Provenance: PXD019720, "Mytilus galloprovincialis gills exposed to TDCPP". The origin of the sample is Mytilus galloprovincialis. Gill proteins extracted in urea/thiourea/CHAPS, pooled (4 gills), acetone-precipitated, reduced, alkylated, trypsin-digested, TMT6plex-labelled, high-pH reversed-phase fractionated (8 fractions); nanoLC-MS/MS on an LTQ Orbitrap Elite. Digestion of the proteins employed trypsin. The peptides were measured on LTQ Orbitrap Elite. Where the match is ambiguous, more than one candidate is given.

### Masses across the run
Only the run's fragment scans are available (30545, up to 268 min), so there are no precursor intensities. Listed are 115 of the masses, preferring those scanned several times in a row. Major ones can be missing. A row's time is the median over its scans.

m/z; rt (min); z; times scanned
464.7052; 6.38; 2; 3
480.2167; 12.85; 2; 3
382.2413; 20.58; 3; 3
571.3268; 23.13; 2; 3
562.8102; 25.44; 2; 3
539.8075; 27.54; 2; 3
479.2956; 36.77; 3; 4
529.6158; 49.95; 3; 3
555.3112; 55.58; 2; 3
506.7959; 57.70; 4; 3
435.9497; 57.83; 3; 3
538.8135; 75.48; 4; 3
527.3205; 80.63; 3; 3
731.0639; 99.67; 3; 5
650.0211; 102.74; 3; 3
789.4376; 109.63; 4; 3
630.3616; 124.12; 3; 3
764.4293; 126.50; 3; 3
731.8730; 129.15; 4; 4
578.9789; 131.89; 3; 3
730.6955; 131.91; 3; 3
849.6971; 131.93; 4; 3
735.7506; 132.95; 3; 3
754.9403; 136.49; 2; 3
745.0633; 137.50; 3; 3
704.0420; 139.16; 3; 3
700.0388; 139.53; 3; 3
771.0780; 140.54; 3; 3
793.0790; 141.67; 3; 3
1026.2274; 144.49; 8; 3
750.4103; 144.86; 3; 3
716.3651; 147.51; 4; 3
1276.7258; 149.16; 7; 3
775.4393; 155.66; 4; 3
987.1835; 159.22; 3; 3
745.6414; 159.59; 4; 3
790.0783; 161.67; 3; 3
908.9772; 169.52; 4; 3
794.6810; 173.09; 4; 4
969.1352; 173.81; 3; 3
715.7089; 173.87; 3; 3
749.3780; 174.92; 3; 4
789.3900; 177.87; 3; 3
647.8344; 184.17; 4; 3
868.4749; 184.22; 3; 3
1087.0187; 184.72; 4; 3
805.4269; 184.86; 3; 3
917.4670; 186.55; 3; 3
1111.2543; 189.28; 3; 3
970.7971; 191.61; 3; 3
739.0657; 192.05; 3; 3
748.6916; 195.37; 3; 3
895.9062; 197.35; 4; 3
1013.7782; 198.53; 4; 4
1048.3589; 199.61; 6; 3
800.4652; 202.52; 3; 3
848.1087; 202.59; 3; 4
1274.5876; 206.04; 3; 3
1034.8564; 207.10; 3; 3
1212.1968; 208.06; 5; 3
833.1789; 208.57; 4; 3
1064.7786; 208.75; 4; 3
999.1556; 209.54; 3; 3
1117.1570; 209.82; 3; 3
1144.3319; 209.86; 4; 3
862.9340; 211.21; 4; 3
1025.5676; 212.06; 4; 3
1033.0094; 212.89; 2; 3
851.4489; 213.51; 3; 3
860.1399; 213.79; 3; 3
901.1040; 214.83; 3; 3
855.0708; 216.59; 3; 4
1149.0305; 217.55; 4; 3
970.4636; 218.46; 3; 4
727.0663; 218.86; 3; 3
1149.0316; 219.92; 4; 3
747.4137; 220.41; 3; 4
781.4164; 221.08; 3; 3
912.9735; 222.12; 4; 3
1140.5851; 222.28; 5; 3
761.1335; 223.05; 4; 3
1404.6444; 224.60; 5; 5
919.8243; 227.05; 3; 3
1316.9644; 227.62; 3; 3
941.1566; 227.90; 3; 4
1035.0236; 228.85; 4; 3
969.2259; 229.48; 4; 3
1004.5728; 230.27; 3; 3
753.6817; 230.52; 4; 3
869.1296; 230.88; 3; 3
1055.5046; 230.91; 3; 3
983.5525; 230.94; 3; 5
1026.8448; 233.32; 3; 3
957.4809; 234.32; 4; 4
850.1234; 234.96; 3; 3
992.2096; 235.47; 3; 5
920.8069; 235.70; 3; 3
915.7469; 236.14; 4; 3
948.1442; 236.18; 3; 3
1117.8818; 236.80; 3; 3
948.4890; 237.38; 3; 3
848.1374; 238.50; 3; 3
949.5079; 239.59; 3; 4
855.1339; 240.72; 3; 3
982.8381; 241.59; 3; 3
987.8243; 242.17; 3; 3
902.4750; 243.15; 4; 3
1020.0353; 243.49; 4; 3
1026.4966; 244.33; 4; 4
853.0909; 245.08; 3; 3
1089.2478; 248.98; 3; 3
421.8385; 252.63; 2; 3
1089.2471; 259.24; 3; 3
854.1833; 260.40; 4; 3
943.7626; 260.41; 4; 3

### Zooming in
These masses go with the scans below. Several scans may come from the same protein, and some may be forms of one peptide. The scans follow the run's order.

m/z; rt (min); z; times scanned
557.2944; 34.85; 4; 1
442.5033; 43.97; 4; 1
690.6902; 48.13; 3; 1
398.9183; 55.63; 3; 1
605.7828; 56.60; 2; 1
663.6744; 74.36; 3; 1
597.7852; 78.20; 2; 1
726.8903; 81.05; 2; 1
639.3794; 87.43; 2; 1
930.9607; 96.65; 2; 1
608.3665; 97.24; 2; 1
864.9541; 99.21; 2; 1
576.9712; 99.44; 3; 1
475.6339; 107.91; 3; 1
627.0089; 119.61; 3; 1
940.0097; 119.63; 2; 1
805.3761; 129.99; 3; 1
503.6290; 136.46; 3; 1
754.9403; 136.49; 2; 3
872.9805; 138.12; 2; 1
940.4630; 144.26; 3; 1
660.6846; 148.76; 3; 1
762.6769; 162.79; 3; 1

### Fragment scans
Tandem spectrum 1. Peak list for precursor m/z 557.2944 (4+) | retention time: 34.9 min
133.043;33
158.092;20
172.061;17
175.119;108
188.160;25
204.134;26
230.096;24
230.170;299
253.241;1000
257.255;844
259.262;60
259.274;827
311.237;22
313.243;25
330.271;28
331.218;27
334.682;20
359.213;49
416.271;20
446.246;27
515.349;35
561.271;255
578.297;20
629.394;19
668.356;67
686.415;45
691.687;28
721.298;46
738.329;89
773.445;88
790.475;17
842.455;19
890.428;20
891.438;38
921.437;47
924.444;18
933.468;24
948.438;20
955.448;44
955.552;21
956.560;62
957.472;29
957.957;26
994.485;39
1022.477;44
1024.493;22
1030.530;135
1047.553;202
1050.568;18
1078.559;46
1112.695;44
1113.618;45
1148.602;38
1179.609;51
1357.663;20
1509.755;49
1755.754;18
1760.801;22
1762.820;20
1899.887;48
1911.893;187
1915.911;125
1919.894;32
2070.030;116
Peptide: [TMT6plex]-ESDC[Carbamidomethyl]K[TMT6plex]TPC[Carbamidomethyl]SGNK[TMT6plex]R, probability 99%
Source protein: Uncharacterized protein (MGAL_10B067132, A0A8B6CJ24)
Fragment assignments:
mz,ion
133.04,immonium C(cam)
158.09,y1-NH3
175.12,y1
230.17,tag ion
331.22,a1
359.21,b1
446.25,b2
515.35,y2-NH3
561.27,b3
629.39,y3-NH3
686.42,y4-NH3
721.30,b4
773.45,y5-NH3
790.48,y5
933.47,y6-NH3
1030.53,y7-NH3
1047.55,y7
1050.57,a5
1078.56,b5
1148.60,y8
1179.61,b6

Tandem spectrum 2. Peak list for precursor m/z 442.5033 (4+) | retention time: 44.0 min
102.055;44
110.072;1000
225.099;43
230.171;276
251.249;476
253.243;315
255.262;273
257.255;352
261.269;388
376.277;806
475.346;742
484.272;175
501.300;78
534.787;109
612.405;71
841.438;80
Peptide: [TMT6plex]-RDPNELNSHVK[TMT6plex], probability 99%
Source protein: Caveolin (MGAL_10B024142, A0A8B6G7F9)
Fragment assignments:
mz,ion
102.06,immonium E
110.07,immonium H
225.10,internal SH
230.17,tag ion
376.28,y1
475.35,y2
484.27,b2-NH3
501.30,b2
534.79,b7++
612.41,y3
841.44,b5

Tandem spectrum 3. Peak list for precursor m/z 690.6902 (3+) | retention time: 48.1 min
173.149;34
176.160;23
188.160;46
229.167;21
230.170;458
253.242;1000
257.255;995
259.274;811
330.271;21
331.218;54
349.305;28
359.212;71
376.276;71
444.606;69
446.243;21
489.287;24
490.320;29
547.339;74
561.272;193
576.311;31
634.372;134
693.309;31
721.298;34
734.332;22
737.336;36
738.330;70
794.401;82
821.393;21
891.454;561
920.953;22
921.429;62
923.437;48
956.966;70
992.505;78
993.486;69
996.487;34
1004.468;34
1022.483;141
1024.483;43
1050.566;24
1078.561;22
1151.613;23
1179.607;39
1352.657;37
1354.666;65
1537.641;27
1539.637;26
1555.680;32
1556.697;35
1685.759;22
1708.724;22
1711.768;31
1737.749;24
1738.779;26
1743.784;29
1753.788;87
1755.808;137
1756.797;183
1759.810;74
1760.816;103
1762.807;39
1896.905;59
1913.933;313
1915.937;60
Compared with scan 1, this peptide measures about 156.10 Da lighter. The peaks in common include scan 1's b1, b2, b3, b4, b5 and b6. Moved by the same mass: that scan's y5 to 634.37 (y4 here), y7 to 891.45 (y6 here), y8 to 992.51 (y7 here).
Peptide: [TMT6plex]-ESDC[Carbamidomethyl]K[TMT6plex]TPC[Carbamidomethyl]SGNK[TMT6plex], probability 99%
Source protein: Uncharacterized protein (MGAL_10B067132, A0A8B6CJ24)
Fragment assignments:
mz,ion
230.17,tag ion
331.22,a1
359.21,b1
376.28,y1
446.24,b2
490.32,y2
547.34,y3
561.27,b3
634.37,y4
693.31,a4
721.30,b4
794.40,y5
891.45,y6
992.51,y7
1050.57,a5
1078.56,b5
1151.61,a6
1179.61,b6

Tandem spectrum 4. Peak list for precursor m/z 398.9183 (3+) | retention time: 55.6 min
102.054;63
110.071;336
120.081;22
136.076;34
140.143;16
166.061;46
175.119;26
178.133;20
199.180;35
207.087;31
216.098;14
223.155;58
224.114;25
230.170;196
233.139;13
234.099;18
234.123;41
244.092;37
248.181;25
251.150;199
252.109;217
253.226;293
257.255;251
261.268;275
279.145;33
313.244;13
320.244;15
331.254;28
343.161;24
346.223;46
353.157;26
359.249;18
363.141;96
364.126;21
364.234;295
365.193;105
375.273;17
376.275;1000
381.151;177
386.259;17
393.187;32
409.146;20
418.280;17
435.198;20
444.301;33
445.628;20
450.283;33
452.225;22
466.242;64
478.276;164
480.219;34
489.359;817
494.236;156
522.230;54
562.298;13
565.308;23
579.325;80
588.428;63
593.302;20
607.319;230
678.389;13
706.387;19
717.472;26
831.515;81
Peptide: ILHNEVLK[TMT6plex], probability 70% or IHLNEVLK[TMT6plex], probability 30%
Two adjacent residues could be the other way round.
Source protein: a variant or close relative of Uncharacterized protein (MGAL_10B067132, A0A8B6CJ24), if the peptide is right
Fragment assignments for the leading candidate:
mz,ion
102.05,immonium E
110.07,immonium H
199.18,a2
216.10,internal NE-CO
223.16,internal LH-CO
224.11,internal HN-CO
230.17,tag ion
244.09,internal NE
251.15,internal LH
252.11,internal HN
343.16,internal NEV
346.22,b3-H2O
359.25,y1-NH3
363.14,internal HNE-H2O
364.23,b3
365.19,internal LHN
376.28,y1
381.15,internal HNE
450.28,a4
478.28,b4
480.22,internal HNEV
489.36,y2
494.24,internal LHNE
579.33,a5
588.43,y3
607.32,b5
678.39,a6
706.39,b6
717.47,y4
831.52,y5

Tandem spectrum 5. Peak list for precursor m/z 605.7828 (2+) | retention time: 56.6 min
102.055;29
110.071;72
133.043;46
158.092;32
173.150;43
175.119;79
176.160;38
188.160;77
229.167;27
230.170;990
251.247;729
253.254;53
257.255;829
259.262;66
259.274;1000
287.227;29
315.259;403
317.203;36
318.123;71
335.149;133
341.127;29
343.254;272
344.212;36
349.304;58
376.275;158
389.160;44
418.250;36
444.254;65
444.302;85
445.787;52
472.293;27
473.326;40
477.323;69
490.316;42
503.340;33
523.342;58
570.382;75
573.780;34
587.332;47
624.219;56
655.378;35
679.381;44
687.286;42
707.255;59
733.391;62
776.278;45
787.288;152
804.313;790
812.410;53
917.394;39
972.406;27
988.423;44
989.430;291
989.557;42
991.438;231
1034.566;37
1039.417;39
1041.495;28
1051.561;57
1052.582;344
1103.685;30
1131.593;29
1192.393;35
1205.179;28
Peptide: [TMT6plex]-IPM[Oxidation]C[Carbamidomethyl]EC[Carbamidomethyl]R, probability 90%
Source protein: Uncharacterized protein (MGAL_10B067132, A0A8B6CJ24)
Fragment assignments:
mz,ion
102.06,immonium E
133.04,immonium C(cam)
158.09,y1-NH3
175.12,y1
230.17,tag ion
315.26,a1
318.12,y2-NH3
335.15,y2
343.25,b1
523.34,b3-CH4SO
573.78,precursor-CH4SO++
624.22,y4
707.26,y5-CH4SO
804.31,y6-CH4SO

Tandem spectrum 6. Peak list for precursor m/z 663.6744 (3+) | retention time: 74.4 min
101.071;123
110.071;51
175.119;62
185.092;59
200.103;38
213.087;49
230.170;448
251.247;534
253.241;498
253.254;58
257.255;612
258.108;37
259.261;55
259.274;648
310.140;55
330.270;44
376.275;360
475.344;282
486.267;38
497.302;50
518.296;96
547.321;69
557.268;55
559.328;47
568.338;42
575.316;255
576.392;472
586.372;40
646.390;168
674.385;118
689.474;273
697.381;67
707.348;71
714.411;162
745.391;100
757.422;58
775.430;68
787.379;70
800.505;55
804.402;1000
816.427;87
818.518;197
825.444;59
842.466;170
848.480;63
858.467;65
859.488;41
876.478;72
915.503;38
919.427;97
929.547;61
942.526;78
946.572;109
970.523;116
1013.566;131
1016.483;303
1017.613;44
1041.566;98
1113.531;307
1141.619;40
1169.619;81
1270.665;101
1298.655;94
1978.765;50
Peptide: K[TMT6plex]C[Carbamidomethyl]GVTTPPDPC[Carbamidomethyl]TSALR, probability 98%
Source protein: Uncharacterized protein (MGAL_10B067132, A0A8B6CJ24)
Fragment assignments:
mz,ion
175.12,y1
230.17,tag ion
310.14,internal PPD
330.27,a1
518.30,b2
547.32,y5
557.27,y10++
575.32,b3
646.39,a4
674.39,b4
707.35,y6
757.42,b5-H2O
775.43,b5
787.38,y7-NH3
804.40,y7
848.48,a6
858.47,b6-H2O
876.48,b6
919.43,y8
1016.48,y9
1113.53,y10

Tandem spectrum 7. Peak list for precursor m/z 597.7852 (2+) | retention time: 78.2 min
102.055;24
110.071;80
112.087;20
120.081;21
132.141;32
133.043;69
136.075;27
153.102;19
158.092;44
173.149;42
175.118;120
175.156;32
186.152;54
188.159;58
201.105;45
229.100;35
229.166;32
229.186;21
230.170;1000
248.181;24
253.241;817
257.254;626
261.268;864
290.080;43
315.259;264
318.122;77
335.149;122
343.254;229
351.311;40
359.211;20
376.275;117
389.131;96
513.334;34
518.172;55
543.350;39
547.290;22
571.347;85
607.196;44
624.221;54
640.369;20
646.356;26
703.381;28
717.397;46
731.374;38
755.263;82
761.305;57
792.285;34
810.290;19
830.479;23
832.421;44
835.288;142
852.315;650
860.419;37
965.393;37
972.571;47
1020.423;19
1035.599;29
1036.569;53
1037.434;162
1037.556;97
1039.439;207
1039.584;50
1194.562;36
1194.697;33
Compared with scan 5, the neutral mass is about 16.00 Da lighter. Shared peaks include scan 5's b1, y1, y2 and y4.
Peptide: [TMT6plex]-IPMC[Carbamidomethyl]EC[Carbamidomethyl]R, probability 99%
Source protein: Uncharacterized protein (MGAL_10B067132, A0A8B6CJ24)
Fragment assignments:
mz,ion
102.06,immonium E
112.09,immonium R-NH3
133.04,immonium C(cam)
158.09,y1-NH3
175.12,y1
230.17,tag ion
315.26,a1
318.12,y2-NH3
335.15,y2
343.25,b1
389.13,internal PMC[Carbamidomethyl]
518.17,internal PMC[Carbamidomethyl]E
543.35,a3
571.35,b3
607.20,y4-NH3
624.22,y4
703.38,a4
731.37,b4
755.26,y5
832.42,a5
835.29,y6-NH3
852.32,y6
860.42,b5
1194.56,precursor

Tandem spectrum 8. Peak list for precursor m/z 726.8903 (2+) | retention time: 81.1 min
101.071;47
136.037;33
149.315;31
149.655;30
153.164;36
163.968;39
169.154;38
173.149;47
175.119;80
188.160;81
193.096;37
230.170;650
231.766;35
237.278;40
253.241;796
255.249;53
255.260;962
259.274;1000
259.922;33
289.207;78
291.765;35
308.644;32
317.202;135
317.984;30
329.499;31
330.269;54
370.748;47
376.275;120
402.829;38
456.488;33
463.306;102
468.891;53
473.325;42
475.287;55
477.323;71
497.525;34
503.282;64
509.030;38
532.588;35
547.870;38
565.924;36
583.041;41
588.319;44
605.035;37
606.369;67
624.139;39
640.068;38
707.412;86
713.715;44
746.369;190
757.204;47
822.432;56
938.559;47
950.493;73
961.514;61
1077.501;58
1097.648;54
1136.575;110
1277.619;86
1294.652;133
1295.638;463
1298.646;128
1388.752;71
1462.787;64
Peptide: [TMT6plex]-SWQDTETK[TMT6plex], probability 99%
Source protein: SHSP domain-containing protein (MGAL_10B075222, A0A8B6DTY9)
Fragment assignments:
mz,ion
101.07,immonium Q
230.17,tag ion
289.21,a1
317.20,b1
376.28,y1
475.29,a2
477.32,y2
503.28,b2
606.37,y3
707.41,y4
746.37,b4
822.43,y5
950.49,y6
1077.50,b7
1136.58,y7

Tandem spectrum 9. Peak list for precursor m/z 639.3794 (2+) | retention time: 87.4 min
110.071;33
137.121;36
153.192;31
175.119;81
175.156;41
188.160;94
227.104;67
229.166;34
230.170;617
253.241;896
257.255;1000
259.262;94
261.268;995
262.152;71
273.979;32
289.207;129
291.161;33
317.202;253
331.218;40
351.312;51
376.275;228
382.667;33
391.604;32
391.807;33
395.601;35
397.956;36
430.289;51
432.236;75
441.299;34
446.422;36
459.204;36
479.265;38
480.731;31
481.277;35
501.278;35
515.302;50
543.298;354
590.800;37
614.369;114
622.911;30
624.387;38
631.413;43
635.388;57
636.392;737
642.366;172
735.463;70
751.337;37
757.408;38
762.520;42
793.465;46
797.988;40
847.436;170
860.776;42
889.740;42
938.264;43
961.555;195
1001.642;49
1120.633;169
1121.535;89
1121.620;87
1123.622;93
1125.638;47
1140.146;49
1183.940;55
Peptide: no peptide assigned

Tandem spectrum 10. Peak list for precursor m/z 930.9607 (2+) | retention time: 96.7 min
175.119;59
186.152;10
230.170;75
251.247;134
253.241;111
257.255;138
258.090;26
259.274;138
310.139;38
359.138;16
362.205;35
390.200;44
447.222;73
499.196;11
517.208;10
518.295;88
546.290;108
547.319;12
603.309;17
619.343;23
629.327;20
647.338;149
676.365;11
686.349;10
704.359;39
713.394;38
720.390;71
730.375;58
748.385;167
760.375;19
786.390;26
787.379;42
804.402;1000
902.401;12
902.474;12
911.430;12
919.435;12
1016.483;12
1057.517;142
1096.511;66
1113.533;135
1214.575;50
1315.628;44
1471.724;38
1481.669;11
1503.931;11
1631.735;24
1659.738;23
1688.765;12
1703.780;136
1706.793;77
Compared with scan 6, the neutral mass is about 128.09 Da lighter. Recurring here: scan 6's y1, y5, y7, y8, y9 and y10. Shifted by that mass: that scan's b2 to 390.20 (b1 here), b3 to 447.22 (b2 here), b4 to 546.29 (b3 here), b5 to 647.34 (b4 here), b6 to 748.39 (b5 here).
Peptide: [TMT6plex]-C[Carbamidomethyl]GVTTPPDPC[Carbamidomethyl]TSALR, probability 99%
Source protein: Uncharacterized protein (MGAL_10B067132, A0A8B6CJ24)
Fragment assignments:
mz,ion
175.12,y1
230.17,tag ion
258.09,internal PC[Carbamidomethyl]
310.14,internal PPD
359.14,internal PC[Carbamidomethyl]T
362.21,a1
390.20,b1
447.22,b2
517.21,internal PC[Carbamidomethyl]TSA
518.30,a3
546.29,b3
547.32,y5
619.34,a4
629.33,b4-H2O
647.34,b4
720.39,a5
730.38,b5-H2O
748.39,b5
786.39,y7-H2O
787.38,y7-NH3
804.40,y7
902.40,y8-NH3
919.44,y8
1016.48,y9
1057.52,b8
1096.51,y10-NH3
1113.53,y10
1214.58,y11
1315.63,y12
1471.72,y14

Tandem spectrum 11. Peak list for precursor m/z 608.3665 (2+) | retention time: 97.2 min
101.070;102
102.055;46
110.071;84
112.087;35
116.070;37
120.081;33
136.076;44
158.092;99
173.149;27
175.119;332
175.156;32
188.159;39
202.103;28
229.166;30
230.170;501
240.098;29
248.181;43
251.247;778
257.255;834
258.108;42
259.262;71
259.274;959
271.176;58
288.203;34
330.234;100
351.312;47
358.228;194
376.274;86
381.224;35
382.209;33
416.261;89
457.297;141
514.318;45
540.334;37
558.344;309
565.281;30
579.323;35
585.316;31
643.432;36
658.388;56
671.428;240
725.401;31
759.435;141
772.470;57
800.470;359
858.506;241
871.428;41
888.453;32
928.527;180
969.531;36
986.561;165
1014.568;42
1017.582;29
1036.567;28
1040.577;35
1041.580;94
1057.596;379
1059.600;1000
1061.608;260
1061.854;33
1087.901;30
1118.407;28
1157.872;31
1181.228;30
Peptide: [TMT6plex]-QVTLEQLR, probability 99%
Source protein: Coiled-coil domain-containing protein 6 (MGAL_10B034825, A0A8B6BTM7)
Fragment assignments:
mz,ion
101.07,immonium Q
102.06,immonium E
112.09,immonium R-NH3
158.09,y1-NH3
175.12,y1
230.17,tag ion
271.18,y2-NH3
288.20,y2
330.23,a1
358.23,b1
416.26,y3
457.30,b2
540.33,b3-H2O
558.34,b3
643.43,a4
658.39,y5
671.43,b4
759.44,y6
772.47,a5
800.47,b5
858.51,y7
928.53,b6

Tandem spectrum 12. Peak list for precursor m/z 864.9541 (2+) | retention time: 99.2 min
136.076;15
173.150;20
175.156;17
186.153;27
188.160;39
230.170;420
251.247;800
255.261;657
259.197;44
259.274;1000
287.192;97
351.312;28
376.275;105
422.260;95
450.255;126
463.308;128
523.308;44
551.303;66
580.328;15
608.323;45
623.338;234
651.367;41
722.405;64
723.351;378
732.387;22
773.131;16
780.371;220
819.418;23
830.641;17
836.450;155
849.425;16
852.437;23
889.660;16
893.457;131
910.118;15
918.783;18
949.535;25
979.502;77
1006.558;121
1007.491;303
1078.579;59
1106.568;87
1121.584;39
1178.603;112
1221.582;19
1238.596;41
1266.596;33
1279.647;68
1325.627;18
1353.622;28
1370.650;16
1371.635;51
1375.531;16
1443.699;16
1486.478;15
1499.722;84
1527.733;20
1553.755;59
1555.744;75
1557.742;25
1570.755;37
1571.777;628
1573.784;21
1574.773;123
Peptide: [TMT6plex]-GYTGDGINVC[Carbamidomethyl]SK[TMT6plex], probability 99%
Source protein: Uncharacterized protein (MGAL_10B067132, A0A8B6CJ24)
Fragment assignments:
mz,ion
136.08,immonium Y
230.17,tag ion
259.20,a1
287.19,b1
376.28,y1
422.26,a2
450.26,b2
463.31,y2
523.31,a3
551.30,b3
580.33,a4
608.32,b4
623.34,y3
722.41,y4
723.35,b5
780.37,b6
819.42,y5-NH3
836.45,y5
893.46,b7
949.54,y6
979.50,a8
1006.56,y7
1007.49,b8
1078.58,a9
1106.57,b9
1121.58,y8
1178.60,y9
1238.60,a10
1266.60,b10
1279.65,y10
1325.63,a11
1353.62,b11

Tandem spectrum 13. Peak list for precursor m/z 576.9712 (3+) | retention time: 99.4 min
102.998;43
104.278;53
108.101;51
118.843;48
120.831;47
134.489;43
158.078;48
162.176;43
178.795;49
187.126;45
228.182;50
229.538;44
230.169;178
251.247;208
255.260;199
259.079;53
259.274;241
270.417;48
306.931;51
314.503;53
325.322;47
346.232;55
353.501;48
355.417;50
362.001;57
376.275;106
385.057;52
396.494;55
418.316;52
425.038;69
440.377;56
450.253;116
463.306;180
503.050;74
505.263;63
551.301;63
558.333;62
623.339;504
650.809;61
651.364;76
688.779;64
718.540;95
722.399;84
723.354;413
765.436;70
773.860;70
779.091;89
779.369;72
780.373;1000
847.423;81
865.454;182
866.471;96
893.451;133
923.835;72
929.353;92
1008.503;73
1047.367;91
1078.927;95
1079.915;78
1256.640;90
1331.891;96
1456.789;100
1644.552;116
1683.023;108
Same neutral mass as scan 12, at another charge and at about the same time. Shared peaks include scan 12's b3, b5, b6, b7, y1, y2, y3 and y4.
Peptide: [TMT6plex]-GYTGDGINVC[Carbamidomethyl]SK[TMT6plex], probability 99%
Source protein: Uncharacterized protein (MGAL_10B067132, A0A8B6CJ24)
Fragment assignments:
mz,ion
230.17,tag ion
376.28,y1
450.25,b2
463.31,y2
551.30,b3
623.34,y3
722.40,y4
723.35,b5
780.37,b6
865.45,a7
893.45,b7

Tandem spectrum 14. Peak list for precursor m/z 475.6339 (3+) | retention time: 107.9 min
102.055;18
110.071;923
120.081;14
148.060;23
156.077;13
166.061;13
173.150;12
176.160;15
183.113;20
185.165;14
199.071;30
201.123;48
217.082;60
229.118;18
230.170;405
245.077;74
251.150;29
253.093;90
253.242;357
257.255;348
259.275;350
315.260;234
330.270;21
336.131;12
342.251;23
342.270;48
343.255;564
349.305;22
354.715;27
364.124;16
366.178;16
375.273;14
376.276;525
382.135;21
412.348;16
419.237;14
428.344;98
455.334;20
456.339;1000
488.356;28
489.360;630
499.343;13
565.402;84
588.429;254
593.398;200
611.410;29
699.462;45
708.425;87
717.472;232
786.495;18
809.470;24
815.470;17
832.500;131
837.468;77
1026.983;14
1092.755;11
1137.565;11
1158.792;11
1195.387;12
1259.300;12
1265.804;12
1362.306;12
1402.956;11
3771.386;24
Peptide: [TMT6plex]-ILHN[Deamidated]EVLK[TMT6plex], probability 99%
Source protein: a variant or close relative of Uncharacterized protein (MGAL_10B067132, A0A8B6CJ24)
Fragment assignments:
mz,ion
102.06,immonium E
110.07,immonium H
201.12,internal EV-CO
217.08,internal N[Deamidated]E-CO
229.12,internal EV
230.17,tag ion
245.08,internal N[Deamidated]E
251.15,internal LH
253.09,internal HN[Deamidated]
315.26,a1
343.26,b1
354.72,b4++
364.12,internal HN[Deamidated]E-H2O
366.18,internal LHN[Deamidated]
376.28,y1
382.14,internal HN[Deamidated]E
419.24,b5++
428.34,a2
456.34,b2
489.36,y2
565.40,a3
588.43,y3
593.40,b3
699.46,y4-H2O
708.43,b4
717.47,y4
809.47,a5
815.47,y5-NH3
832.50,y5
837.47,b5

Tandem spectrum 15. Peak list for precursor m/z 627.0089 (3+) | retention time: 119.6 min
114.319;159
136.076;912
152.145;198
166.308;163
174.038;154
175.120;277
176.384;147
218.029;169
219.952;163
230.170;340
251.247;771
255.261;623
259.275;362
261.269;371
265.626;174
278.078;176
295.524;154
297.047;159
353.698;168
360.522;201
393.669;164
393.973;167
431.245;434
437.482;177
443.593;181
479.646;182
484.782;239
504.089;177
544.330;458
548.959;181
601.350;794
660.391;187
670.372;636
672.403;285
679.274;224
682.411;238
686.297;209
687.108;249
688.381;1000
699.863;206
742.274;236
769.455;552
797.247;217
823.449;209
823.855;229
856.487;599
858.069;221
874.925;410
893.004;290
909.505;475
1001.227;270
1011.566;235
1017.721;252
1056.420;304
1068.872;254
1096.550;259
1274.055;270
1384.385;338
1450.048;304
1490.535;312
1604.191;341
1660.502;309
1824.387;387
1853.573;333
Peptide: [TMT6plex]-GGSIGSYTASPGVEVIR, probability 99%
Source protein: alanine transaminase (MGAL_10B047857, A0A8B6EIW3)
Fragment assignments:
mz,ion
136.08,immonium Y
175.12,y1
230.17,tag ion
431.25,b3
544.33,b4
601.35,b5
660.39,a6
670.37,b6-H2O
672.40,y6
688.38,b6
769.46,y7
856.49,y8
909.51,y9-H2O

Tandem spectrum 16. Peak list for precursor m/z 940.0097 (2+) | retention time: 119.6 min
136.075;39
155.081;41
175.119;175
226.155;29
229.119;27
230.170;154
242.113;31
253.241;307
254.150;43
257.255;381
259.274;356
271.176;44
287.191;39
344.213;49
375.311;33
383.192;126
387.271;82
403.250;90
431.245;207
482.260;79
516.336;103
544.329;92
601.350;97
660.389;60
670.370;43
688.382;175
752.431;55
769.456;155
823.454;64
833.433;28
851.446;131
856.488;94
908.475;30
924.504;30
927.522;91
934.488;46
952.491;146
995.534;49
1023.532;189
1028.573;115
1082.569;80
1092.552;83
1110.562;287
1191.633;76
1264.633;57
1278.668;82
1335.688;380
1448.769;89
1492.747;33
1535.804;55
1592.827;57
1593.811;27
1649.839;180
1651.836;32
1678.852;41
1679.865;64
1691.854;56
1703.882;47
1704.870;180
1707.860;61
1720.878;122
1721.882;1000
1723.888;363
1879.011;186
Same neutral mass as scan 15, in a different charge state and at about the same time. The peaks in common include that scan's b3, b4, b5, b6, y1, y7 and y8.
Peptide: [TMT6plex]-GGSIGSYTASPGVEVIR, probability 99%
Source protein: alanine transaminase (MGAL_10B047857, A0A8B6EIW3)
Fragment assignments:
mz,ion
136.08,immonium Y
155.08,internal PG
175.12,y1
229.12,internal VE
230.17,tag ion
242.11,internal SPG
254.15,internal PGV
271.18,y2-NH3
287.19,b1
344.21,b2
383.19,internal PGVE
387.27,y3
403.25,a3
431.25,b3
482.26,internal PGVEV
516.34,a4
544.33,b4
601.35,b5
660.39,a6
670.37,b6-H2O
688.38,b6
752.43,y7-NH3
769.46,y7
823.45,a7
833.43,b7-H2O
851.45,b7
856.49,y8
924.50,a8
927.52,y9
934.49,b8-H2O
952.49,b8
995.53,a9
1023.53,b9
1028.57,y10
1082.57,a10
1092.55,b10-H2O
1110.56,b10
1191.63,y11
1264.63,b12
1278.67,y12
1335.69,y13
1448.77,y14
1492.75,b14
1535.80,y15
1592.83,y16
1879.01,precursor

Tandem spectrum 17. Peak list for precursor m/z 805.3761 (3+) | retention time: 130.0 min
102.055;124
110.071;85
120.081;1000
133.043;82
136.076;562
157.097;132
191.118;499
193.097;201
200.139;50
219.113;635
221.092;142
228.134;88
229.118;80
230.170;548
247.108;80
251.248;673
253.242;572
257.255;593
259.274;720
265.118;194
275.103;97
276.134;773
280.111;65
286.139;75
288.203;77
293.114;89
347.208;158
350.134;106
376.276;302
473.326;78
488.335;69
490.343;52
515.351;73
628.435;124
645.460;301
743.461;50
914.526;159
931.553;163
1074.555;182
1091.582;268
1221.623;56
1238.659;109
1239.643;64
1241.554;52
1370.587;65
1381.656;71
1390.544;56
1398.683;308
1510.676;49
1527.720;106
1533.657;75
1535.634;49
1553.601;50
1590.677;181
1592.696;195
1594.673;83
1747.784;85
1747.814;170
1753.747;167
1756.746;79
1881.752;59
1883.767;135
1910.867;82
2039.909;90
Peptide: FAGVEYGYEC[Carbamidomethyl]FC[Carbamidomethyl]GNDLRK[TMT6plex], probability 99%
Source protein: a variant or close relative of Uncharacterized protein (MGAL_10B067132, A0A8B6CJ24)
Fragment assignments:
mz,ion
102.06,immonium E
120.08,immonium F
133.04,immonium C(cam)
136.08,immonium Y
157.10,internal GV
191.12,a2
193.10,internal YG-CO
219.11,b2
221.09,internal YG
228.13,internal AGV
229.12,internal VE
230.17,tag ion
265.12,internal EY-CO
275.10,internal EY-H2O
276.13,b3
286.14,internal GVE
293.11,internal EY
350.13,internal EYG
376.28,y1
515.35,y2-NH3
628.44,y3-NH3
645.46,y3
743.46,y4-NH3
914.53,y6-NH3
931.55,y6
1074.56,y7-NH3
1091.58,y7
1221.62,y8-NH3
1238.66,y8
1381.66,y9-NH3
1398.68,y9
1527.72,y10
1747.81,y12
1910.87,y13
2039.91,y14

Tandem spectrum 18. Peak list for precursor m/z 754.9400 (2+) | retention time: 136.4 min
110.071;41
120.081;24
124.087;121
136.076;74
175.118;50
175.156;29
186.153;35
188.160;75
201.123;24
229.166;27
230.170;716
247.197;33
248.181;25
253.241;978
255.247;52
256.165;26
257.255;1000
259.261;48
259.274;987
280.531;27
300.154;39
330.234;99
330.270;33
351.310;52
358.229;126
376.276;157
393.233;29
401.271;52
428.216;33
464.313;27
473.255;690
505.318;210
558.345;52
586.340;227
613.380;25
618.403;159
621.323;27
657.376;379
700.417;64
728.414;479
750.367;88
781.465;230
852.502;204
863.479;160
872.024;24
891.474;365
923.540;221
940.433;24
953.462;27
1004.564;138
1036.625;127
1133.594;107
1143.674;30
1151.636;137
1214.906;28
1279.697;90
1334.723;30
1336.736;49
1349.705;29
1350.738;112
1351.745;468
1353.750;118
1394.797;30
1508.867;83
Peptide: [TMT6plex]-QDIAAYIEK[TMT6plex], probability 99%
Source protein: alanine transaminase (MGAL_10B047857, A0A8B6EIW3)
Fragment assignments:
mz,ion
136.08,immonium Y
230.17,tag ion
256.17,internal IAA
300.15,internal DIA
330.23,a1
358.23,b1
376.28,y1
473.26,b2
505.32,y2
558.35,a3
586.34,b3
618.40,y3
657.38,b4
700.42,a5
728.41,b5
781.47,y4
852.50,y5
863.48,a6
891.47,b6
923.54,y6
1004.56,b7
1036.63,y7
1133.59,b8
1508.87,precursor

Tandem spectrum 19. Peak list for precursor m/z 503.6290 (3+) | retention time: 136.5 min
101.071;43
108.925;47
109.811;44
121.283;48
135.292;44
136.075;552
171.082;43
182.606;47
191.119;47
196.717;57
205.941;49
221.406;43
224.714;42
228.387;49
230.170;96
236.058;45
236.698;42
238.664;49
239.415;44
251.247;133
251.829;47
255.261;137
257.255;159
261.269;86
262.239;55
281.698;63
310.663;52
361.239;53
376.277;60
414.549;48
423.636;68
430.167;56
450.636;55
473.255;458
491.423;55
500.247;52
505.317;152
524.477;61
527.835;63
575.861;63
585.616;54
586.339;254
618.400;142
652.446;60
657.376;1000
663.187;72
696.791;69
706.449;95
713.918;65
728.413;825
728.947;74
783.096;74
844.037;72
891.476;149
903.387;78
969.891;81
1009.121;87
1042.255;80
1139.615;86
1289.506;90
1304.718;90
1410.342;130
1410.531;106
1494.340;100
Same neutral mass as scan 18, in a different charge state and at about the same time. Recurring here: scan 18's b2, b3, b4, b5, b6, y1, y2 and y3.
Peptide: [TMT6plex]-QDIAAYIEK[TMT6plex], probability 99%
Source protein: alanine transaminase (MGAL_10B047857, A0A8B6EIW3)
Fragment assignments:
mz,ion
101.07,immonium Q
136.08,immonium Y
230.17,tag ion
376.28,y1
473.26,b2
505.32,y2
586.34,b3
618.40,y3
657.38,b4
728.41,b5
891.48,b6

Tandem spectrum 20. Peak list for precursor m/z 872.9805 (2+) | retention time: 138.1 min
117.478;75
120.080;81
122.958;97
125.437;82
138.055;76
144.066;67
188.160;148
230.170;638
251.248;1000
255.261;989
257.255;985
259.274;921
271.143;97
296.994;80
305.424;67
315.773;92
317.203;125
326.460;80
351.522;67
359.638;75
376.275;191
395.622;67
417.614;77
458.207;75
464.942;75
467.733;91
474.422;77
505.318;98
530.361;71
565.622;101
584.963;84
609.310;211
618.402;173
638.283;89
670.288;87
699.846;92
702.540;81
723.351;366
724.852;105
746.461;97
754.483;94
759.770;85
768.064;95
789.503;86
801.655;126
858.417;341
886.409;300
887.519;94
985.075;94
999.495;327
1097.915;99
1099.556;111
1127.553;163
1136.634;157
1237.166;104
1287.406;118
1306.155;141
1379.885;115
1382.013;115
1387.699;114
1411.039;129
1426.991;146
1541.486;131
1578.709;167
Peptide: [TMT6plex]-SYENYLQLEK[TMT6plex], probability 99%
Source protein: Tryptophan 2,3-dioxygenase (MGAL_10B076364, A0A8B6BQB2)
Fragment assignments:
mz,ion
230.17,tag ion
317.20,b1
376.28,y1
505.32,y2
609.31,b3
618.40,y3
723.35,b4
746.46,y4
858.42,a5
886.41,b5
999.50,b6
1099.56,a7
1127.55,b7
1136.63,y7

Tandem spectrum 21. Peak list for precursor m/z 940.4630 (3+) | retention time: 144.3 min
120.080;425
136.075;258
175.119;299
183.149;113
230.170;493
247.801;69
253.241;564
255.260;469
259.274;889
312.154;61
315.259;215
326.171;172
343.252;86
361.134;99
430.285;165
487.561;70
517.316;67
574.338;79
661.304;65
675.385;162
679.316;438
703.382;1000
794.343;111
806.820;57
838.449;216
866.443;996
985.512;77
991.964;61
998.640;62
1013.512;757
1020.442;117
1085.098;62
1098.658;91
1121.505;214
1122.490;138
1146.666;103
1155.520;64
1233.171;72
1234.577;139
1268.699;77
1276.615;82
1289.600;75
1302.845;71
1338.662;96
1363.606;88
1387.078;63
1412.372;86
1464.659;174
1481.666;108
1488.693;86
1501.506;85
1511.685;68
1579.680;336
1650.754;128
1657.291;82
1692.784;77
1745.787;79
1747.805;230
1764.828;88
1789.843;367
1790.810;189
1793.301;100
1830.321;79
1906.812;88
Peptide: [TMT6plex]-LSSGEYFPIDTEITSRDC[Carbamidomethyl]GTVSR, probability 99%
Source protein: Uncharacterized protein (MGAL_10B067132, A0A8B6CJ24)
Fragment assignments:
mz,ion
120.08,immonium F
136.08,immonium Y
175.12,y1
230.17,tag ion
315.26,a1
326.17,internal PID
343.25,b1
361.13,internal SSGE
430.29,b2
517.32,b3
574.34,b4
661.30,y6-H2O
675.39,a5
679.32,y6
703.38,b5
794.34,y7
838.45,a6
866.44,b6
985.51,a7
1013.51,b7
1020.44,y9-NH3
1121.51,y10-NH3
1234.58,y11-NH3
1338.66,b10
1464.66,y13-NH3
1692.78,y15-NH3
1789.84,y16-NH3

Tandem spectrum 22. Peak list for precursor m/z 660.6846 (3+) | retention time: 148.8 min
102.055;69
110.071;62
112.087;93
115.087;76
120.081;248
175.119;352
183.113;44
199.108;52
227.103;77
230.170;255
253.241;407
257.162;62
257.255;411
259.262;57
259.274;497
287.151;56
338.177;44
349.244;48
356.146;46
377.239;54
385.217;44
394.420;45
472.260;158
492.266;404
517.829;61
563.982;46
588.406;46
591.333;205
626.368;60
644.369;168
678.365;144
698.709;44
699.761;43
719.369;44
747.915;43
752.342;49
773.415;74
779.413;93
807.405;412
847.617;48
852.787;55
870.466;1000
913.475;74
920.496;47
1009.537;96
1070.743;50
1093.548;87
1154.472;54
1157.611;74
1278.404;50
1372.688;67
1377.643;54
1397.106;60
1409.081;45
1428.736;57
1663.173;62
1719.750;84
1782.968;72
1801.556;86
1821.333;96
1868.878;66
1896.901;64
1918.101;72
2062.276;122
Peptide: [TMT6plex]-FDVSEFRPEEIQVR, probability 99%
Source protein: SHSP domain-containing protein (MGAL_10B075222, A0A8B6DTY9)
Fragment assignments:
mz,ion
102.06,immonium E
112.09,immonium R-NH3
120.08,immonium F
175.12,y1
199.11,internal PE-CO
227.10,internal PE
230.17,tag ion
257.16,y2-NH3
349.24,a1
356.15,internal PEE
377.24,b1
385.22,y3-NH3
492.27,b2
591.33,b3
626.37,y5-H2O
644.37,y5
678.37,b4
773.42,y6
779.41,a5
807.41,b5
870.47,y7
1009.54,y8-NH3
1093.55,b7-NH3
1372.69,y11-NH3

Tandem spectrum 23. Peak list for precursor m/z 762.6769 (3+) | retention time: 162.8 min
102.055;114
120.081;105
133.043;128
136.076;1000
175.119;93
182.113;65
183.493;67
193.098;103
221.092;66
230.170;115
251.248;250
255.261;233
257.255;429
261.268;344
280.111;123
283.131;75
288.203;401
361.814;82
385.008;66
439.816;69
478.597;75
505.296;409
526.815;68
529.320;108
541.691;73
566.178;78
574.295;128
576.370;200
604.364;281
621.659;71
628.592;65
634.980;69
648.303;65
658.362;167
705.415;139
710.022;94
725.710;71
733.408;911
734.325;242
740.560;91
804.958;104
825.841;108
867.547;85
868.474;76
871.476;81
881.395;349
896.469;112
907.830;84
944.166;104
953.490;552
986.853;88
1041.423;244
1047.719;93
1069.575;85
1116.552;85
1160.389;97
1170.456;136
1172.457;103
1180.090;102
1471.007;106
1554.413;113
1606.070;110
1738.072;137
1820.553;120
Peptide: [TMT6plex]-FAGVEYGYEC[Carbamidomethyl]FC[Carbamidomethyl]GNDLR, probability 99%
Source protein: a variant or close relative of Uncharacterized protein (MGAL_10B067132, A0A8B6CJ24)
Fragment assignments:
mz,ion
102.06,immonium E
120.08,immonium F
133.04,immonium C(cam)
136.08,immonium Y
175.12,y1
193.10,internal YG-CO
221.09,internal YG
230.17,tag ion
288.20,y2
505.30,b3
574.30,y5
576.37,a4
604.36,b4
705.42,a5
733.41,b5
734.33,y6
868.47,a6
881.40,y7
896.47,b6
953.49,b7
1041.42,y8
1116.55,b8
1170.46,y9

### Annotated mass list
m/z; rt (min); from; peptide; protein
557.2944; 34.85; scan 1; [TMT6plex]-ESDC[Carbamidomethyl]K[TMT6plex]TPC[Carbamidomethyl]SGNK[TMT6plex]R; Uncharacterized protein (A0A8B6CJ24)
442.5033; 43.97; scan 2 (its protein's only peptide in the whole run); [TMT6plex]-RDPNELNSHVK[TMT6plex]; Caveolin (A0A8B6G7F9) (rests on one peptide)
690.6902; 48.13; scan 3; [TMT6plex]-ESDC[Carbamidomethyl]K[TMT6plex]TPC[Carbamidomethyl]SGNK[TMT6plex]; Uncharacterized protein (A0A8B6CJ24)
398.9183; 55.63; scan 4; ILHNEVLK[TMT6plex] (uncertain); a variant or close relative of Uncharacterized protein (A0A8B6CJ24), if the peptide is right
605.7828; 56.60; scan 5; [TMT6plex]-IPM[Oxidation]C[Carbamidomethyl]EC[Carbamidomethyl]R; Uncharacterized protein (A0A8B6CJ24)
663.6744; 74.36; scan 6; K[TMT6plex]C[Carbamidomethyl]GVTTPPDPC[Carbamidomethyl]TSALR; Uncharacterized protein (A0A8B6CJ24)
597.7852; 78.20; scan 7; [TMT6plex]-IPMC[Carbamidomethyl]EC[Carbamidomethyl]R; Uncharacterized protein (A0A8B6CJ24)
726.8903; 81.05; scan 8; [TMT6plex]-SWQDTETK[TMT6plex]; SHSP domain-containing protein (A0A8B6DTY9)
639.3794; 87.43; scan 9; unknown; -
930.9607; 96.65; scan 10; [TMT6plex]-C[Carbamidomethyl]GVTTPPDPC[Carbamidomethyl]TSALR; Uncharacterized protein (A0A8B6CJ24)
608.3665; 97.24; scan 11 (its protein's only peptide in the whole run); [TMT6plex]-QVTLEQLR; Coiled-coil domain-containing protein 6 (A0A8B6BTM7) (rests on one peptide)
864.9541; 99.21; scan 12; [TMT6plex]-GYTGDGINVC[Carbamidomethyl]SK[TMT6plex]; Uncharacterized protein (A0A8B6CJ24)
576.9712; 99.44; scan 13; [TMT6plex]-GYTGDGINVC[Carbamidomethyl]SK[TMT6plex]; Uncharacterized protein (A0A8B6CJ24)
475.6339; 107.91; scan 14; [TMT6plex]-ILHN[Deamidated]EVLK[TMT6plex]; a variant or close relative of Uncharacterized protein (A0A8B6CJ24)
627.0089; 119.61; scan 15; [TMT6plex]-GGSIGSYTASPGVEVIR; alanine transaminase (A0A8B6EIW3)
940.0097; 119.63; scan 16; [TMT6plex]-GGSIGSYTASPGVEVIR; alanine transaminase (A0A8B6EIW3)
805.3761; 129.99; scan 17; FAGVEYGYEC[Carbamidomethyl]FC[Carbamidomethyl]GNDLRK[TMT6plex]; a variant or close relative of Uncharacterized protein (A0A8B6CJ24)
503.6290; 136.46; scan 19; [TMT6plex]-QDIAAYIEK[TMT6plex]; alanine transaminase (A0A8B6EIW3)
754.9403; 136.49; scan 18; [TMT6plex]-QDIAAYIEK[TMT6plex]; alanine transaminase (A0A8B6EIW3)
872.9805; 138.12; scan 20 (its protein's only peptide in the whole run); [TMT6plex]-SYENYLQLEK[TMT6plex]; Tryptophan 2,3-dioxygenase (A0A8B6BQB2) (rests on one peptide)
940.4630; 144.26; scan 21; [TMT6plex]-LSSGEYFPIDTEITSRDC[Carbamidomethyl]GTVSR; Uncharacterized protein (A0A8B6CJ24)
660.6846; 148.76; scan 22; [TMT6plex]-FDVSEFRPEEIQVR; SHSP domain-containing protein (A0A8B6DTY9)
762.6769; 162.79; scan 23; [TMT6plex]-FAGVEYGYEC[Carbamidomethyl]FC[Carbamidomethyl]GNDLR; a variant or close relative of Uncharacterized protein (A0A8B6CJ24)

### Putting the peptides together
- Scans 1, 3, 5, 6, 7, 10, 12, 13, 14, 17, 21 and 23: 10 peptides of Uncharacterized protein (MGAL_10B067132, A0A8B6CJ24) or of its close relatives. Scan 4 may belong here too.
- Scans 8 and 22: 2 peptides of SHSP domain-containing protein (MGAL_10B075222, A0A8B6DTY9). These scans cover residues 26-33 and 89-102 of its 337 residues.
- Scans 15, 16, 18 and 19: 2 peptides of alanine transaminase (MGAL_10B047857, A0A8B6EIW3). These scans cover residues 115-140 of its 493 residues.